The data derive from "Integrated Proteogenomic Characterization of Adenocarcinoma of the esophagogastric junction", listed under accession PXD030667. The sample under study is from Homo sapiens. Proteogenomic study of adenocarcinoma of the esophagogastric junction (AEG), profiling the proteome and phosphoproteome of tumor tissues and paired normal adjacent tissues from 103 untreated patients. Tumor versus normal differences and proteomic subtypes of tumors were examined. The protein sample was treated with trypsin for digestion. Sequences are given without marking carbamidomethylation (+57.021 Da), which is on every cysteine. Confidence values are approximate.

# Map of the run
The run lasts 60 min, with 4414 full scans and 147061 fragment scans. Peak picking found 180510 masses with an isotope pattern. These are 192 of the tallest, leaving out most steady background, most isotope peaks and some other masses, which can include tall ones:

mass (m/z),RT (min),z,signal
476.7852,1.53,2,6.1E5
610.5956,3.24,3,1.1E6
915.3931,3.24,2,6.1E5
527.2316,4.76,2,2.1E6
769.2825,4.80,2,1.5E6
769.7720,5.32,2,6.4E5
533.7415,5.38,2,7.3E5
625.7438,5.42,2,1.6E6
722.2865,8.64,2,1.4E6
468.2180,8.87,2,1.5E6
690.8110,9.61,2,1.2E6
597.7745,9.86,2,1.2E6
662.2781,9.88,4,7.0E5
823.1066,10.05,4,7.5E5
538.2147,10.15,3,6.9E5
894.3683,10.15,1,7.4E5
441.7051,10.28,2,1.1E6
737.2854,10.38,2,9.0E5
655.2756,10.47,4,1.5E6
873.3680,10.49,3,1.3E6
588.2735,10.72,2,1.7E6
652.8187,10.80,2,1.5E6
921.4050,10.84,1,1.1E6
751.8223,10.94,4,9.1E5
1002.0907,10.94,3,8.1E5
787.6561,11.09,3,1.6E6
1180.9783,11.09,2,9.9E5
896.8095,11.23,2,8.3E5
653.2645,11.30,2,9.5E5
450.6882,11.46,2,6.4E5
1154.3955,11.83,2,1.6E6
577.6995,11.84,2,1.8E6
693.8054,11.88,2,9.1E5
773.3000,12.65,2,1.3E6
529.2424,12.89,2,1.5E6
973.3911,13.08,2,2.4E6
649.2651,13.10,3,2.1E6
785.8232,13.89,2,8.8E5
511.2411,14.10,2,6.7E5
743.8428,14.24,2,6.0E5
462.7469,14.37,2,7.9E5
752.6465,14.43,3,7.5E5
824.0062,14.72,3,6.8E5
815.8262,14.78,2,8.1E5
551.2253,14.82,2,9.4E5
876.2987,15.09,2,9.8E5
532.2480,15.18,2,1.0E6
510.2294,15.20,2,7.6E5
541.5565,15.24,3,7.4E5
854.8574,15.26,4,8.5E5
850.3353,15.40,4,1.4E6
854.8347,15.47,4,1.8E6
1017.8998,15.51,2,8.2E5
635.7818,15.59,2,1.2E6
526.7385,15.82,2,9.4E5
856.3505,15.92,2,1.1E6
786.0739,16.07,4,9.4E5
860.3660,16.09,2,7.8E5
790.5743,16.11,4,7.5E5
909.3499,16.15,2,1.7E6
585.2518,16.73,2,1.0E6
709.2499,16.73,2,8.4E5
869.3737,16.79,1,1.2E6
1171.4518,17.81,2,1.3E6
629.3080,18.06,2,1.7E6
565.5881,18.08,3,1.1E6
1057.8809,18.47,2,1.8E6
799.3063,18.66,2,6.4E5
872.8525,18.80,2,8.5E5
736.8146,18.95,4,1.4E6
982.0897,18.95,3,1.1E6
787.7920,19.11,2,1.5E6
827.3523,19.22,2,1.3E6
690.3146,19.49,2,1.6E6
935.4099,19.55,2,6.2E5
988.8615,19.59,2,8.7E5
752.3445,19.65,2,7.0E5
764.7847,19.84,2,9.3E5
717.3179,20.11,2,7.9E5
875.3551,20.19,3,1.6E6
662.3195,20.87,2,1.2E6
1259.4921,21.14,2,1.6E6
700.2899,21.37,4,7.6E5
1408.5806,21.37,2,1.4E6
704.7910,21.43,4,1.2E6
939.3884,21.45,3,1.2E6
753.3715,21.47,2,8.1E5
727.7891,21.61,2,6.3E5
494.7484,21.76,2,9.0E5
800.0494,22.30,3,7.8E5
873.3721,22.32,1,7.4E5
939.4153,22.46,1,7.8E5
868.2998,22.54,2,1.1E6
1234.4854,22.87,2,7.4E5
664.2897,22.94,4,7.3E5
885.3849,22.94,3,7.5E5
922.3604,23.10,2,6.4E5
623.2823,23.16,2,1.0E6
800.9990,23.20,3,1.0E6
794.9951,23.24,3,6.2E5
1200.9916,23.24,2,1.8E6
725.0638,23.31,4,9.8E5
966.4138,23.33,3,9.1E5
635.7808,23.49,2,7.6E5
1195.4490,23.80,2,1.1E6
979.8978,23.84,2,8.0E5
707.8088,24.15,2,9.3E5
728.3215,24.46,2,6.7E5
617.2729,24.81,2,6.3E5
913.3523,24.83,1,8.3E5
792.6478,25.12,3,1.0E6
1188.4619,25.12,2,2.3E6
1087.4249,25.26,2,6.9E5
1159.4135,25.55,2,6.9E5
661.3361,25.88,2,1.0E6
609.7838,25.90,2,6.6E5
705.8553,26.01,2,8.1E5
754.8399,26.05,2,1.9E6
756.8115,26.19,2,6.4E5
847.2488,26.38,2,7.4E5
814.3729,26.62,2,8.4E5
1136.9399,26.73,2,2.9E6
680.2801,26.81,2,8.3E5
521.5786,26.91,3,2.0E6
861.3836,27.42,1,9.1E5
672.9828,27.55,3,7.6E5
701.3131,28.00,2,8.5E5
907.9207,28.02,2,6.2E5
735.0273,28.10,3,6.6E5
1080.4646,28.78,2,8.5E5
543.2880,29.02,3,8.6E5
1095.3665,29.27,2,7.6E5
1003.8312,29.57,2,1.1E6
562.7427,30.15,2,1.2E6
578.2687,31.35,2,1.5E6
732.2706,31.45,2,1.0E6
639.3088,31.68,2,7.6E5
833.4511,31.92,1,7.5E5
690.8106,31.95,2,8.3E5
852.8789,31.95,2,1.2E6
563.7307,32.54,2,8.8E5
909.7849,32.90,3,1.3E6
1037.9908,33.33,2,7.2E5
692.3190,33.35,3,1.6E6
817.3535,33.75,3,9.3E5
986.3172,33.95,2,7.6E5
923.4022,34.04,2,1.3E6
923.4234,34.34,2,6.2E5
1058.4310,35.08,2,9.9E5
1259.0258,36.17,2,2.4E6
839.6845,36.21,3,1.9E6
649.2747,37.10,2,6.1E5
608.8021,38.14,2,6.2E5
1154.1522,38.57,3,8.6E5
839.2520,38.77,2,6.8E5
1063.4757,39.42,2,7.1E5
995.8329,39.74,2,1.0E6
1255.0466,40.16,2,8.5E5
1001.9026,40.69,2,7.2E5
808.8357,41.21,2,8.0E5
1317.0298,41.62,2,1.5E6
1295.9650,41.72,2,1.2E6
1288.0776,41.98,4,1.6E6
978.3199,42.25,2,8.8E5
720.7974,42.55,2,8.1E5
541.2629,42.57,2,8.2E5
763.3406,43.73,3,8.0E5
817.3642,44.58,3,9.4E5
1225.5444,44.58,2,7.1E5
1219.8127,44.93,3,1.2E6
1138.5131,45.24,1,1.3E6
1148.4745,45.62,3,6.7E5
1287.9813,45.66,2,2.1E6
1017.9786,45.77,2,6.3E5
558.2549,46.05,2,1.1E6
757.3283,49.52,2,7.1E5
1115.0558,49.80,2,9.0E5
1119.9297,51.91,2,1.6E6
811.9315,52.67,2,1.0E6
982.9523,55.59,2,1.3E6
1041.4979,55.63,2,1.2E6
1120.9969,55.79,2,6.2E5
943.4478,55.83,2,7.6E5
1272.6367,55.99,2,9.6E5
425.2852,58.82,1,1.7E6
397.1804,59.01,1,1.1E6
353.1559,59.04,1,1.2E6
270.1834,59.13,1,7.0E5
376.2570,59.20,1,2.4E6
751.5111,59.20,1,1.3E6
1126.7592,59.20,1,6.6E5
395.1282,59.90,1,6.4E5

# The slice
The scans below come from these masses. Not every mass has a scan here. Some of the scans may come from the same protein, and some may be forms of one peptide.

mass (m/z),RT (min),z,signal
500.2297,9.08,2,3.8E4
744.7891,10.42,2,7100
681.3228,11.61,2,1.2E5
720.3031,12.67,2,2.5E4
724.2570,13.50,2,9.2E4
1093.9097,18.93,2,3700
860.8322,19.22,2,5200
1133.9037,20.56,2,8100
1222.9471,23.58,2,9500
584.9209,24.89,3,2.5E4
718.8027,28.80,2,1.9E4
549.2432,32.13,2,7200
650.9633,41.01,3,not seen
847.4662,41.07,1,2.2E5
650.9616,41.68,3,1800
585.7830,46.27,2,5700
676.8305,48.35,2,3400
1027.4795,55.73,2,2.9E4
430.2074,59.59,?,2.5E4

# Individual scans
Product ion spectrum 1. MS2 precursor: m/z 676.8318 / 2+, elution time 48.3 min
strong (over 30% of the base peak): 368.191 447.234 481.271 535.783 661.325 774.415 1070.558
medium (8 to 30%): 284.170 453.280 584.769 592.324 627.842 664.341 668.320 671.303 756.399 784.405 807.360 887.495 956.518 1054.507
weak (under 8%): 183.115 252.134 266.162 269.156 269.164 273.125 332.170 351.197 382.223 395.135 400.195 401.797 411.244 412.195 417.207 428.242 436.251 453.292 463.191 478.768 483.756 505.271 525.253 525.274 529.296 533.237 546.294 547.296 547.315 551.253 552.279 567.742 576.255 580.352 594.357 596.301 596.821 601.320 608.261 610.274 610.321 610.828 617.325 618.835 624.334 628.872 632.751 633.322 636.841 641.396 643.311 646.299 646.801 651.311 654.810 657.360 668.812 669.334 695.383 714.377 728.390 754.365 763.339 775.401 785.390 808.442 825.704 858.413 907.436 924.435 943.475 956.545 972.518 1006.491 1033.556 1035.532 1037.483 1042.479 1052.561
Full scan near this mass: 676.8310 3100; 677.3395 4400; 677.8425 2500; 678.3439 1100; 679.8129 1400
Fragment matches: {"284.170": "y2 +HK", "447.234": "y3 +Y", "546.294": "y4 +V", "661.325": "y5 +D", "774.415": "y6 +I", "887.495": "y7 +I", "584.769": "y9^2 +NS[Phospho]", "807.360": "b7", "266.162": "y2-H2O", "643.311": "y5-H2O", "756.399": "y6-H2O", "956.518": "y8-H3PO4", "1070.558": "y9-H3PO4", "535.783": "y9-H3PO4^2", "576.255": "y9-NH3^2", "592.324": "y10-H3PO4^2", "368.191": "b4-H3PO4", "481.271": "b5-H3PO4", "594.357": "b6-H3PO4", "808.442": "b8-H3PO4", "627.842": "p-H3PO4^2", "668.320": "p-NH3^2", "400.195": "int VYH"}
Best candidate: ALNS[Phospho]IIDVYHK
Reliability: 0.99
Close rivals: -
From: Protein S100-A8 (S100A8, P05109)

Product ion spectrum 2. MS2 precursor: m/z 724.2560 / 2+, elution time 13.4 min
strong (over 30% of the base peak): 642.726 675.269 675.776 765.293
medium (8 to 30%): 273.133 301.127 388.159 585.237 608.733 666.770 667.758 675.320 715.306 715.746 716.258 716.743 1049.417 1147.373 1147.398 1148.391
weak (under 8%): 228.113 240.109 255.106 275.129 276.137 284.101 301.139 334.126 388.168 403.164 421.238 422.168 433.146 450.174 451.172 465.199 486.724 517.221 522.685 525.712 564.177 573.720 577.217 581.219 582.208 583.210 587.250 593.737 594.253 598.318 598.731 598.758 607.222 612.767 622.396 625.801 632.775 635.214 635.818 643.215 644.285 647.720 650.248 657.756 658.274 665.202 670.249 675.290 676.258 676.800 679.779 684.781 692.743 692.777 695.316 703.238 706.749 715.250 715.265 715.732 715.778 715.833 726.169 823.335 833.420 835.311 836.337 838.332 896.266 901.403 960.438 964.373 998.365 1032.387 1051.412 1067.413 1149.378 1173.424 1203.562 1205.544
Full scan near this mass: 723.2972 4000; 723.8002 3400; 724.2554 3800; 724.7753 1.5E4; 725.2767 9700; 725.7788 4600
Fragment matches: {"450.174": "y3 +CDR", "581.219": "y4 +M", "765.293": "y6 +PS", "1147.398": "y9 +SQS[Phospho]", "642.726": "y10^2 +H", "301.127": "b2 +YH", "388.159": "b3 +S", "433.146": "y3-NH3", "564.177": "y4-NH3", "1049.417": "y9-H3PO4", "593.737": "y10-H3PO4^2", "585.237": "b5-H3PO4", "665.202": "b5-H2O", "273.133": "a2", "675.269": "p-H3PO4^2", "715.250": "p-H2O^2", "715.746": "p-NH3^2", "675.776": "p-H3PO4^2 13C"}
Best candidate: YHSQS[Phospho]PSMCDR
Reliability: 0.98
Close rivals: -
From: Forkhead box protein F1 (FOXF1, Q12946)

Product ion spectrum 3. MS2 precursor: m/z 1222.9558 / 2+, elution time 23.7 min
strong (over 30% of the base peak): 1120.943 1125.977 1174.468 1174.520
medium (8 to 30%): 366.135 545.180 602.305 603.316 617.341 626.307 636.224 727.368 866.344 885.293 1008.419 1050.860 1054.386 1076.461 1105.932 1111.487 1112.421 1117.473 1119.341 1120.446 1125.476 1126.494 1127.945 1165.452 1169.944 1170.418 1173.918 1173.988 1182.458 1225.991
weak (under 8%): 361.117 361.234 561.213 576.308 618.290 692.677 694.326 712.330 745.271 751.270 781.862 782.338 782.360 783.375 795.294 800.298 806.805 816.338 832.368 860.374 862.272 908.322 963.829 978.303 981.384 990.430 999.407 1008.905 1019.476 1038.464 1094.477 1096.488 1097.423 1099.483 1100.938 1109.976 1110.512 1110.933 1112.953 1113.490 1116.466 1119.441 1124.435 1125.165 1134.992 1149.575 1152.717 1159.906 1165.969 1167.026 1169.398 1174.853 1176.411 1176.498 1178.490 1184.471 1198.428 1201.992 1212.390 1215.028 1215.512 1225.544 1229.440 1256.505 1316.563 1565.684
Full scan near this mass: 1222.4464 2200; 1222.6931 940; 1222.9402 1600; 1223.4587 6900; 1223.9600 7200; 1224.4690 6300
Fragment matches: none
Best candidate: none found

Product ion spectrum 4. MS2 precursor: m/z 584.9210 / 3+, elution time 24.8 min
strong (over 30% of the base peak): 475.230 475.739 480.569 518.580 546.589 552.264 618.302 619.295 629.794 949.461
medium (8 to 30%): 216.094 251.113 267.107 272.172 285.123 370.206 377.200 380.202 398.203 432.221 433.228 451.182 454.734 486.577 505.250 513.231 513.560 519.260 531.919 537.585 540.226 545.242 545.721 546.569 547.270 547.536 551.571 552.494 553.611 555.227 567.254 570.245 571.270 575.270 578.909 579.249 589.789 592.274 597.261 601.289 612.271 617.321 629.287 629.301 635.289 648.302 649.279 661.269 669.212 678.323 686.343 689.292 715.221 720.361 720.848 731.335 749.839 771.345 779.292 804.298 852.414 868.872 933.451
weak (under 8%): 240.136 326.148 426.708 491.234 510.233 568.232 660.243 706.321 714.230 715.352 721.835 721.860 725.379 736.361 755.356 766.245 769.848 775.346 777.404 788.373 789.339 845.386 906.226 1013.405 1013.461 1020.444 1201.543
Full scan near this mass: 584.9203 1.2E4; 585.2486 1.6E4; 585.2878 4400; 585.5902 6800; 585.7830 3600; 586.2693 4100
Fragment matches: {"432.221": "y4", "618.302": "y5 +W", "755.356": "y6 +H", "852.414": "y7 +P", "426.708": "y7^2", "949.461": "y8 +P", "475.230": "y8^2", "629.301": "y11^2 +GHN", "216.094": "b2 +TN", "804.298": "b7", "451.182": "b8^2 +P", "568.232": "b10^2 +PH", "661.269": "b11^2 +W", "720.361": "y13-H3PO4^2", "285.123": "b3-H3PO4", "398.203": "b4-H3PO4", "592.274": "b6-H3PO4", "706.321": "b7-H3PO4", "552.264": "p-H3PO4^3", "579.249": "p-NH3^3", "575.270": "int PPHWG"}
Best candidate: TNS[Phospho]IGHNPPHWGAER
Reliability: 0.80
Close rivals: T[Phospho]NSIGHNPPHWGAER (confidence 0.15)
The peaks do not settle the modification site.
From: Adenylate cyclase type 5 (ADCY5, O95622)

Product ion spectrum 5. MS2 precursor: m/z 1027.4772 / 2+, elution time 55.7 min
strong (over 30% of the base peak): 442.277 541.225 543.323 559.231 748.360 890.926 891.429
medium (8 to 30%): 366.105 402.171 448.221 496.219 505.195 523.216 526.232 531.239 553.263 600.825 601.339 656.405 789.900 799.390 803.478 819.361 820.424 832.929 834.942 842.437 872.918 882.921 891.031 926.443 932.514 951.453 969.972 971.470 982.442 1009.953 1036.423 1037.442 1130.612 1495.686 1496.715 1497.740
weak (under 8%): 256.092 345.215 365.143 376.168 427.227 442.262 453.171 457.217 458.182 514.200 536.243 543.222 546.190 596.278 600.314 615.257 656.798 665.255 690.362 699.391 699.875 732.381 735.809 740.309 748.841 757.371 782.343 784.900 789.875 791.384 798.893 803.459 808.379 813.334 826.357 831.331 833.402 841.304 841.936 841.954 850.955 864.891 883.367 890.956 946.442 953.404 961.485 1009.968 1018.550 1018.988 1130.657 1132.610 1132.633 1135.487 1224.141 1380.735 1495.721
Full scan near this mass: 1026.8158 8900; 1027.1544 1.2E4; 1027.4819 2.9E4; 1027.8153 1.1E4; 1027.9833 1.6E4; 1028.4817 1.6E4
Fragment matches: {"442.277": "y4", "543.323": "y5 +T", "656.405": "y6 +L", "803.478": "y7 +F", "932.514": "y8 +E", "1130.612": "y10 +PT", "1495.721": "y13 +PTS[Phospho]", "748.360": "y13^2", "798.893": "y14^2 +T", "890.926": "y16^2 +PS", "926.443": "y17^2 +A", "969.972": "y18^2 +S", "458.182": "b5", "559.231": "b6 +T", "600.314": "y11-H3PO4^2", "789.875": "y14-H2O^2", "833.402": "y15-H2O^2", "841.936": "y16-H3PO4^2", "256.092": "b3-H2O", "541.225": "b6-H2O", "826.357": "b9-H3PO4", "531.239": "a6", "366.105": "int PTS[Phospho]", "891.429": "y16^2 13C", "1496.715": "y13 13C"}
Best candidate: DSAPSTPTS[Phospho]PTEFLTPGLR
Reliability: 0.95
Close rivals: DSAPSTPT[Phospho]SPTEFLTPGLR (confidence 0.05)
The peaks do not settle the modification site.
From: Sacsin (SACS, Q9NZJ4)

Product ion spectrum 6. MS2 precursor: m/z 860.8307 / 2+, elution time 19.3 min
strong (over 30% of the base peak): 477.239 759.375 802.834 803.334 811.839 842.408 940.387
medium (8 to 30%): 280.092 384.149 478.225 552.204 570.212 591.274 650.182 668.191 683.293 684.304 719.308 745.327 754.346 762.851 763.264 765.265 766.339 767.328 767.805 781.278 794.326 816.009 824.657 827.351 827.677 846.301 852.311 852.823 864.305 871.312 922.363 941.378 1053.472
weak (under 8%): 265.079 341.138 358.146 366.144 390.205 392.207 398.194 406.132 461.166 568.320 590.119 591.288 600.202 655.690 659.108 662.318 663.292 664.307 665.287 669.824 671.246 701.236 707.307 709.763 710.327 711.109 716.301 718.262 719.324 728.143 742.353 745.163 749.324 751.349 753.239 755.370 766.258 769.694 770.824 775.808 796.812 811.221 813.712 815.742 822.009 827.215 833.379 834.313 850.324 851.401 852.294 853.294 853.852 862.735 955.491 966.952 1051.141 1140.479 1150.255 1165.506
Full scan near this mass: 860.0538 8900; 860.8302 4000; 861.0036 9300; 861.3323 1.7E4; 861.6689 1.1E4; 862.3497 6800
Fragment matches: {"390.205": "y3 +QSR", "477.239": "y4 +S", "591.288": "y5 +N", "662.318": "y6 +A", "759.375": "y7 +P", "940.387": "y8 +T[Phospho]", "1053.472": "y9 +L", "684.304": "y12^2 +QGE", "767.805": "y13^2 +S[Phospho]", "668.191": "b6", "781.278": "b7 +L", "742.353": "y7-NH3", "842.408": "y8-H3PO4", "922.363": "y8-H2O", "955.491": "y9-H3PO4", "1165.506": "y10-NH3", "384.149": "b4-H3PO4", "570.212": "b6-H3PO4", "650.182": "b6-H2O", "683.293": "b7-H3PO4", "763.264": "b7-H2O", "864.305": "b8-H3PO4", "811.839": "p-H3PO4^2", "852.311": "p-NH3^2"}
Best candidate: EGS[Phospho]QGELT[Phospho]PANSQSR
Reliability: 0.99
Close rivals: -
From: COP9 signalosome complex subunit 1 (GPS1, Q13098)

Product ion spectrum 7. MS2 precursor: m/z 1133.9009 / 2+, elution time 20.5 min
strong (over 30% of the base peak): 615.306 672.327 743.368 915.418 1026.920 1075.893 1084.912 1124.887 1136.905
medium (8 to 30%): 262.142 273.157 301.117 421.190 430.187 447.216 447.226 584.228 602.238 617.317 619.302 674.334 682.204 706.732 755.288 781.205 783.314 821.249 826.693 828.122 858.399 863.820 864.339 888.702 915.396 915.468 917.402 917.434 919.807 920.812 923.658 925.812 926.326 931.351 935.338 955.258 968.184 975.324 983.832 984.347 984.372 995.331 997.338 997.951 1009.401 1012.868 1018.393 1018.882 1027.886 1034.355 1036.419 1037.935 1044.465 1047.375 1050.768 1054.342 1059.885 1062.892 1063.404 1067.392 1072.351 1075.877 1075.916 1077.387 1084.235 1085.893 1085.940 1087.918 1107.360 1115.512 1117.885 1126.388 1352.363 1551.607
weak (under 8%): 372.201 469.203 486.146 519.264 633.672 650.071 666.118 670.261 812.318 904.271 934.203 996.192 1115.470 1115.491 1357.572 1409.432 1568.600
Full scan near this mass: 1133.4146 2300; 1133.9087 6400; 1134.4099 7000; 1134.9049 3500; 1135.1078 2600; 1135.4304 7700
Fragment matches: {"262.142": "y2 +DK", "447.216": "y4 +GQ", "615.306": "y6 +PA", "672.327": "y7 +G", "743.368": "y8 +A", "858.399": "y9 +D", "915.418": "y10 +G", "1044.465": "y11 +E", "1115.491": "y12 +A", "983.832": "y19^2", "430.187": "b4", "602.238": "b6 +GD", "1409.432": "b13", "975.324": "y19-NH3^2", "984.372": "y20-H3PO4^2", "1027.886": "y21-H3PO4^2", "469.203": "b5-H2O", "584.228": "b6-H2O", "1054.342": "b10-H3PO4", "273.157": "a3", "1084.912": "p-H3PO4^2", "1124.887": "p-H2O^2", "301.117": "int GQD"}
Best candidate: NSVEGDS[Phospho]TS[Phospho]DAEGDAGPAGQDK
Reliability: 0.25
Close rivals: NS[Phospho]VEGDSTS[Phospho]DAEGDAGPAGQDK (confidence 0.20); NSVEGDST[Phospho]S[Phospho]DAEGDAGPAGQDK (confidence 0.15); NSVEGDS[Phospho]T[Phospho]SDAEGDAGPAGQDK (confidence 0.15)
The peaks do not settle the modification site.
From: Isoform 2 of TRAF3-interacting protein 1 (TRAF3IP1, Q8TDR0-2), if the peptide is right

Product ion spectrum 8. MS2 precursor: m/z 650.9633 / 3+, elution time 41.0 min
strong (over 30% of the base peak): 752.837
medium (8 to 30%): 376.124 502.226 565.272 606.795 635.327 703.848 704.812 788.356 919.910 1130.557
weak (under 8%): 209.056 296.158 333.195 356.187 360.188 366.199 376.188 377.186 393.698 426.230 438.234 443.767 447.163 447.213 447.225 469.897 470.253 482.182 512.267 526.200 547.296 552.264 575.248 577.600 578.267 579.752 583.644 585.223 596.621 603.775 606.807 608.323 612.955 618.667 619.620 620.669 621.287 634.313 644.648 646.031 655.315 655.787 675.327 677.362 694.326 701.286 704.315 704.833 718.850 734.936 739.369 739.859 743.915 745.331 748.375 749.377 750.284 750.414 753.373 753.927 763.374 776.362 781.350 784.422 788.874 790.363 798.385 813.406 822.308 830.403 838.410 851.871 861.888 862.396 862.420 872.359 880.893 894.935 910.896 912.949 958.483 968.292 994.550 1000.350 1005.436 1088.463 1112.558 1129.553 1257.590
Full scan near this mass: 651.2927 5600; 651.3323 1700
Fragment matches: {"635.327": "y5", "798.385": "y6 +Y", "1129.553": "y9 +PPH", "565.272": "y9^2", "655.787": "y10^2 +T[Phospho]", "704.315": "y11^2 +P", "752.837": "y12^2 +P", "788.356": "y13^2 +A", "861.888": "y14^2 +F", "376.188": "b3 +LDF", "447.225": "b4 +A", "781.350": "y6-NH3", "606.795": "y10-H3PO4^2", "655.315": "y11-H3PO4^2", "703.848": "y12-H3PO4^2", "739.369": "y13-H3PO4^2", "910.896": "y15-NH3^2", "376.124": "int PPT[Phospho]", "447.163": "int APPT[Phospho]", "704.812": "y11^2 13C", "862.396": "y14^2 13C"}
Best candidate: LDFAPPT[Phospho]PPHYPPHER
Reliability: 0.99
Close rivals: -
From: Dynein axonemal assembly factor 5 (DNAAF5, Q86Y56)

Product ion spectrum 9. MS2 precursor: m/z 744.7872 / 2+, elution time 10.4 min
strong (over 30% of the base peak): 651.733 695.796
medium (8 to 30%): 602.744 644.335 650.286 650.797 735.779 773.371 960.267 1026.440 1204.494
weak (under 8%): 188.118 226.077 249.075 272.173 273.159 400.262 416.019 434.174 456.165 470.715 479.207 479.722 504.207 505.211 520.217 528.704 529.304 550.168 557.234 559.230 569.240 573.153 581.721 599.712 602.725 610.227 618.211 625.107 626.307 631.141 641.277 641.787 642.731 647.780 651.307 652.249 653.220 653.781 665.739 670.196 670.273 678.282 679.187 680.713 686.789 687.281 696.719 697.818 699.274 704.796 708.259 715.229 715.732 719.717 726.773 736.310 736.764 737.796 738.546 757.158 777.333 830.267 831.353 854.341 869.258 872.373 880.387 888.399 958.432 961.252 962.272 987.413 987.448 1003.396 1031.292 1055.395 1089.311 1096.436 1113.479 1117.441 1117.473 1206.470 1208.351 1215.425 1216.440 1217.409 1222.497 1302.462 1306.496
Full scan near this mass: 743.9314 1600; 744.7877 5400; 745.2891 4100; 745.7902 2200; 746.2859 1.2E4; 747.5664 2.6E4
Fragment matches: {"272.173": "y2 +PR", "400.262": "y3 +K", "529.304": "y4 +E", "644.335": "y5 +D", "773.371": "y6 +E", "888.399": "y7 +D", "1055.395": "y8 +S[Phospho]", "1215.425": "y9 +C", "1302.462": "y10 +S", "651.733": "y10^2", "434.174": "b4", "960.267": "b8", "1089.311": "b9 +E", "1217.409": "b10 +K", "1117.473": "y9-H3PO4", "559.230": "y9-H3PO4^2", "599.712": "y9-NH3^2", "1204.494": "y10-H3PO4", "602.744": "y10-H3PO4^2", "642.731": "y10-H2O^2", "618.211": "b6-H3PO4", "695.796": "p-H3PO4^2", "735.779": "p-H2O^2"}
Best candidate: SVSCS[Phospho]DEDEKPR
Reliability: 0.99
Close rivals: -
From: BRCA2-interacting transcriptional repressor EMSY (EMSY, Q7Z589)

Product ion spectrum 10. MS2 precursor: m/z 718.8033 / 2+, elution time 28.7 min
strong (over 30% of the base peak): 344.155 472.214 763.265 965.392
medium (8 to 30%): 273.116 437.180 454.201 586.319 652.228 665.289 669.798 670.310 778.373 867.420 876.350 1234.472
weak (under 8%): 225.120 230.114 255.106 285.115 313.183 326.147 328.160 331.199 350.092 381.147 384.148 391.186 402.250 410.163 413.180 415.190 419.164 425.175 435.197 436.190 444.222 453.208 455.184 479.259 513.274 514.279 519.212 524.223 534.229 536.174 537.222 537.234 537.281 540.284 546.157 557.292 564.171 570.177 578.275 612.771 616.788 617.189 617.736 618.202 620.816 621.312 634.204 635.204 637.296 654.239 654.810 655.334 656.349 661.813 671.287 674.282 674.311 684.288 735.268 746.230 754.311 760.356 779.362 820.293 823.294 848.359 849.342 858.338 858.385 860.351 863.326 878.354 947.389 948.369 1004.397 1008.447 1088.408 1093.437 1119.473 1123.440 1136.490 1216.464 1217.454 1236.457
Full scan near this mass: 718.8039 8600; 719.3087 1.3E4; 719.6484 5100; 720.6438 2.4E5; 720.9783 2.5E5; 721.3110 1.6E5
Fragment matches: {"965.392": "y10", "1093.437": "y12 +AG", "230.114": "b3 +AGT", "344.155": "b5 +GG", "415.190": "b6 +A", "472.214": "b7 +G", "674.282": "y7-NH3", "947.389": "y10-H2O", "948.369": "y10-NH3", "1004.397": "y11-H2O", "326.147": "b5-H2O", "454.201": "b7-H2O", "444.222": "a7"}
Best candidate: AGTGGAGGGCGGAMAER
Reliability: 0.90
Close rivals: -
From: Isoform 3 of Echinoderm microtubule-associated protein-like 2 (EML2, O95834-3)

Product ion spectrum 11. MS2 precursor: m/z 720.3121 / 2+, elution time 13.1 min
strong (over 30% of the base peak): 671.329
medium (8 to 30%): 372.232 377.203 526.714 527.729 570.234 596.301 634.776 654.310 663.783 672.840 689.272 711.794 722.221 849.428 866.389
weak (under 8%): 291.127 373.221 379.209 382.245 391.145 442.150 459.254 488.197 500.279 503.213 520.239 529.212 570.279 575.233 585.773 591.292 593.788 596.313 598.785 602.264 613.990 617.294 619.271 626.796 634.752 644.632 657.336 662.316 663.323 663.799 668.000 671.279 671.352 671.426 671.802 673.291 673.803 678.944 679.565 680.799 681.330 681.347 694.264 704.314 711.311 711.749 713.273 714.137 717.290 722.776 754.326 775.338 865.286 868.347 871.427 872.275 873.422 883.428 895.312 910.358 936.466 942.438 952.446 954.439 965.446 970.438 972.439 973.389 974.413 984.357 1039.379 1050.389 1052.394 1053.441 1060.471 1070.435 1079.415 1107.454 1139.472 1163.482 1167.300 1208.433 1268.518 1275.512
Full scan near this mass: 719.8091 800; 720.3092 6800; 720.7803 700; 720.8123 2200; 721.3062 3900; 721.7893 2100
Fragment matches: {"459.254": "y4", "866.389": "y7 +DEY", "965.446": "y8 +V", "689.272": "b5", "377.203": "b3-H3PO4", "591.292": "b5-H3PO4", "671.279": "b5-H2O", "970.438": "b8-H3PO4", "1050.389": "b8-H2O", "1275.512": "b10-H2O", "671.329": "p-H3PO4^2", "711.311": "p-H2O^2", "711.794": "p-NH3^2"}
Best candidate: RHT[Phospho]VDEYSPQK
Reliability: 0.98
Close rivals: -
From: Rap guanine nucleotide exchange factor 5 (RAPGEF5, Q92565)

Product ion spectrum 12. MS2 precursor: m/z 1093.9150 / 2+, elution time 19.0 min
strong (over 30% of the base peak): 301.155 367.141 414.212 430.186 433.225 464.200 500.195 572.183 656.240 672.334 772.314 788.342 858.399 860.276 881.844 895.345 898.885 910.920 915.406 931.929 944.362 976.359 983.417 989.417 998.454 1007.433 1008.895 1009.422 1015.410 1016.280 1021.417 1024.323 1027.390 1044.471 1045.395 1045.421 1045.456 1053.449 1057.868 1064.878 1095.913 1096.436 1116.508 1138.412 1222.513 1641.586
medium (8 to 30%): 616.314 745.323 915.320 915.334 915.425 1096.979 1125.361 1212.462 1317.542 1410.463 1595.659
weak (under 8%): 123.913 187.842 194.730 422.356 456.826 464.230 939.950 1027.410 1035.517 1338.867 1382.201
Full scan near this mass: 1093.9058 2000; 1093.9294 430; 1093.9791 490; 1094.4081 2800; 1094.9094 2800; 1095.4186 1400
Fragment matches: {"672.334": "y7", "858.399": "y9 +DA", "915.425": "y10 +G", "1044.471": "y11 +E", "1317.542": "y14 +SDA", "301.155": "b3 +NSV", "430.186": "b4 +E", "772.314": "b8-H3PO4", "1045.395": "b11-H3PO4", "1125.361": "b11-H2O"}
Best candidate: NSVEGDS[Phospho]TSDAEGDAGPAGQDK
Reliability: 0.60
Close rivals: NSVEGDST[Phospho]SDAEGDAGPAGQDK (confidence 0.15); NSVEGDSTS[Phospho]DAEGDAGPAGQDK (confidence 0.10)
The peaks do not settle the modification site.
From: Isoform 2 of TRAF3-interacting protein 1 (TRAF3IP1, Q8TDR0-2)

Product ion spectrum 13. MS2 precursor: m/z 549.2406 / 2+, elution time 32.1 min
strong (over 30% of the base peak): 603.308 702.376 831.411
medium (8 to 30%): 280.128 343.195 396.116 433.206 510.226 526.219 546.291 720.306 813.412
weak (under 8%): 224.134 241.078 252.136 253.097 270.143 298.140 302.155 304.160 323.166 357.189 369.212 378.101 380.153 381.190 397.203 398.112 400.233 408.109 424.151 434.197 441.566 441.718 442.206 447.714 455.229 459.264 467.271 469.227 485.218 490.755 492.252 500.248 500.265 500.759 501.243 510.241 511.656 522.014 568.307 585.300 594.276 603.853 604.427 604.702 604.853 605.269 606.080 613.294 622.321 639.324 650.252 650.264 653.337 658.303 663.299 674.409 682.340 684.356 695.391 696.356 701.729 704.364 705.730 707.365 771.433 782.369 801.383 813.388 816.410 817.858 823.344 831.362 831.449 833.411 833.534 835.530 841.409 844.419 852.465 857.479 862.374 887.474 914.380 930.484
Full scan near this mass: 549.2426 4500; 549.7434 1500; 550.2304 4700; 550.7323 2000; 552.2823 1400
Fragment matches: {"304.160": "y2 +ER", "433.206": "y3 +E", "546.291": "y4 +L", "603.308": "y5 +G", "302.155": "y5^2", "702.376": "y6 +V", "831.411": "y7 +E", "930.484": "y8 +V", "396.116": "b3 +S[Phospho]VE", "585.300": "y5-H2O", "813.412": "y7-H2O", "298.140": "b3-H3PO4", "378.101": "b3-H2O", "397.203": "b4-H3PO4", "696.356": "b7-H3PO4"}
Best candidate: S[Phospho]VEVGLEER
Reliability: 0.99
Close rivals: -
From: Adenylate cyclase type 5 (ADCY5, O95622)

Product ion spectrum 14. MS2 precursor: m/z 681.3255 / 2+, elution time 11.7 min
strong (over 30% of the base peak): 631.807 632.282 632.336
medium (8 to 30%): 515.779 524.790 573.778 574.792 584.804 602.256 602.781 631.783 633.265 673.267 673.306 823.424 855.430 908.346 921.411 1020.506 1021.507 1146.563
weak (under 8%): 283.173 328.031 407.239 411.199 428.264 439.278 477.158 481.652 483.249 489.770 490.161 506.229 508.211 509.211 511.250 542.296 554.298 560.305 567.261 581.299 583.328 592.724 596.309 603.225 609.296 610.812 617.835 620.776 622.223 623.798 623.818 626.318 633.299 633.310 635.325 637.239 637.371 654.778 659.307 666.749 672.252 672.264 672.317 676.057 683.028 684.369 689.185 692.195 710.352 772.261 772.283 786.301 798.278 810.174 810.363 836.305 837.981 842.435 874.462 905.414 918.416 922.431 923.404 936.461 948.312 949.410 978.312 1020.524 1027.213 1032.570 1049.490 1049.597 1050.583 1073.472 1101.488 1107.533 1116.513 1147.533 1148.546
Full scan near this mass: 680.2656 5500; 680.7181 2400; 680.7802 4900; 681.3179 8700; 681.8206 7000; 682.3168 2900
Fragment matches: none
Best candidate: no confident match

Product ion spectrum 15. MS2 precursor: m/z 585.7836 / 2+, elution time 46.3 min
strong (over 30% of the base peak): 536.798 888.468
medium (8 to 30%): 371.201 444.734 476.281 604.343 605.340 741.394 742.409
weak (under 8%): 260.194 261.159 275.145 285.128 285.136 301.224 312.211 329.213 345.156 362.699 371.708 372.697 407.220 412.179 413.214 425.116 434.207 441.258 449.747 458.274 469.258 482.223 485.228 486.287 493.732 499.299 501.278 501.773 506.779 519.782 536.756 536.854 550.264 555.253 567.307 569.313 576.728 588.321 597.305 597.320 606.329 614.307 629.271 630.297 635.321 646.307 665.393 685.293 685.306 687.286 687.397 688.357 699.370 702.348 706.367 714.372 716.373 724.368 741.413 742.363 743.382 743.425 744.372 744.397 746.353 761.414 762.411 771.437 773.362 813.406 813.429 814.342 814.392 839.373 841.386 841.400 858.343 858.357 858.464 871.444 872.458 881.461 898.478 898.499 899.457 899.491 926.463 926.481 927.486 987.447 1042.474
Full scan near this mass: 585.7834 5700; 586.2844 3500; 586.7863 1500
Fragment matches: {"260.194": "y2 +LK", "839.373": "y6", "493.732": "y7^2 +F", "550.264": "y8^2 +L", "469.258": "b4", "597.320": "b5 +Q", "744.372": "b6 +F", "372.697": "b6^2", "329.213": "y3-H3PO4", "476.281": "y4-H3PO4", "604.343": "y5-H3PO4", "685.293": "y5-NH3", "741.413": "y6-H3PO4", "371.201": "y6-H3PO4^2", "888.468": "y7-H3PO4", "444.734": "y7-H3PO4^2", "501.278": "y8-H3PO4^2", "813.406": "b7-H3PO4", "926.481": "b8-H3PO4", "441.258": "a4", "536.798": "p-H3PO4^2", "261.159": "int LF", "285.136": "int FH"}
Best candidate: ALFHQFS[Phospho]LK
Reliability: 0.99
Close rivals: -
From: Rap guanine nucleotide exchange factor 5 (RAPGEF5, Q92565)

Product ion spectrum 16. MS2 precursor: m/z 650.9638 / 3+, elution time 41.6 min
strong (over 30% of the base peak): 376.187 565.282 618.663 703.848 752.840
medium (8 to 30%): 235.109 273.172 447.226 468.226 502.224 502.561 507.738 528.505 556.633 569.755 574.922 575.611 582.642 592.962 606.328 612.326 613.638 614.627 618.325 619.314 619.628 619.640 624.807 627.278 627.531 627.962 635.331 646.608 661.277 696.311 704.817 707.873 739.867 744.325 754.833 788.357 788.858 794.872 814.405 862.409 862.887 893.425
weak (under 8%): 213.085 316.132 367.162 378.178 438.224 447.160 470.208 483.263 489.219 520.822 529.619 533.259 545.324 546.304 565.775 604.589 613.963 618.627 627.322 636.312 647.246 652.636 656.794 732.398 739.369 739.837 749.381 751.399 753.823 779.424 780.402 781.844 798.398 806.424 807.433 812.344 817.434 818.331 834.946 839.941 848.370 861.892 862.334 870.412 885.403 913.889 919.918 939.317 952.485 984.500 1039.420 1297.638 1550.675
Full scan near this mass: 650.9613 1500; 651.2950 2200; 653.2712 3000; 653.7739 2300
Same precursor as scan 8. Recurring here: that scan's b3, b4, y5, y6, y9^2, y12^2, y13^2 and y14^2.
Fragment matches: {"635.331": "y5", "798.398": "y6 +Y", "468.226": "y7^2 +H", "565.282": "y9^2 +PP", "752.840": "y12^2 +PPT[Phospho]", "788.357": "y13^2 +A", "861.892": "y14^2 +F", "376.187": "b3 +LDF", "447.226": "b4 +A", "703.848": "y12-H3PO4^2", "744.325": "y12-NH3^2", "739.369": "y13-H3PO4^2", "870.412": "y15-H3PO4^2", "739.867": "y13-H3PO4^2 13C", "788.858": "y13^2 13C"}
Best candidate: LDFAPPT[Phospho]PPHYPPHER
Reliability: 0.99
Close rivals: -
From: Dynein axonemal assembly factor 5 (DNAAF5, Q86Y56)

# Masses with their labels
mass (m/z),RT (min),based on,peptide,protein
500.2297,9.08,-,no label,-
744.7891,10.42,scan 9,SVSCS[Phospho]DEDEKPR,EMSY
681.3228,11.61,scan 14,no label,-
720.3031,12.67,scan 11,RHT[Phospho]VDEYSPQK,RAPGEF5
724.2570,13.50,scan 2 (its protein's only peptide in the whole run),YHSQS[Phospho]PSMCDR,FOXF1 (rests on one peptide)
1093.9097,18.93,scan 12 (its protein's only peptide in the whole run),NSVEGDS[Phospho]TSDAEGDAGPAGQDK (site uncertain),TRAF3IP1 (rests on one peptide)
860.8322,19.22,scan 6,EGS[Phospho]QGELT[Phospho]PANSQSR,GPS1
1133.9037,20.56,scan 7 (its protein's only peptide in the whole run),NSVEGDS[Phospho]TS[Phospho]DAEGDAGPAGQDK (only a guess),"TRAF3IP1, if the peptide is right (rests on one peptide)"
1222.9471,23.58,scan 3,no label,-
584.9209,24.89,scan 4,TNS[Phospho]IGHNPPHWGAER (site uncertain),ADCY5
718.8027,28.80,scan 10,AGTGGAGGGCGGAMAER,EML2
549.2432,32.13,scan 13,S[Phospho]VEVGLEER,ADCY5
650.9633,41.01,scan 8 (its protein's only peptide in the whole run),LDFAPPT[Phospho]PPHYPPHER,DNAAF5 (rests on one peptide)
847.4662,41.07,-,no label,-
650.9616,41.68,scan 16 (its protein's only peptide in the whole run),LDFAPPT[Phospho]PPHYPPHER,DNAAF5 (rests on one peptide)
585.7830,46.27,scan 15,ALFHQFS[Phospho]LK,RAPGEF5
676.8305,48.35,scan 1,ALNS[Phospho]IIDVYHK,S100A8
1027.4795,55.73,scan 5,DSAPSTPTS[Phospho]PTEFLTPGLR (site uncertain),SACS
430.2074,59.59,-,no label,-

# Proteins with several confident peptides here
- Scans 4 and 13: 2 peptides of Adenylate cyclase type 5 (ADCY5, O95622). These scans cover residues 155-163 and 664-678 of its 1261 residues.
- Scans 11 and 15: 2 peptides of Rap guanine nucleotide exchange factor 5 (RAPGEF5, Q92565). These scans cover residues 205-215 and 219-227 of its 580 residues.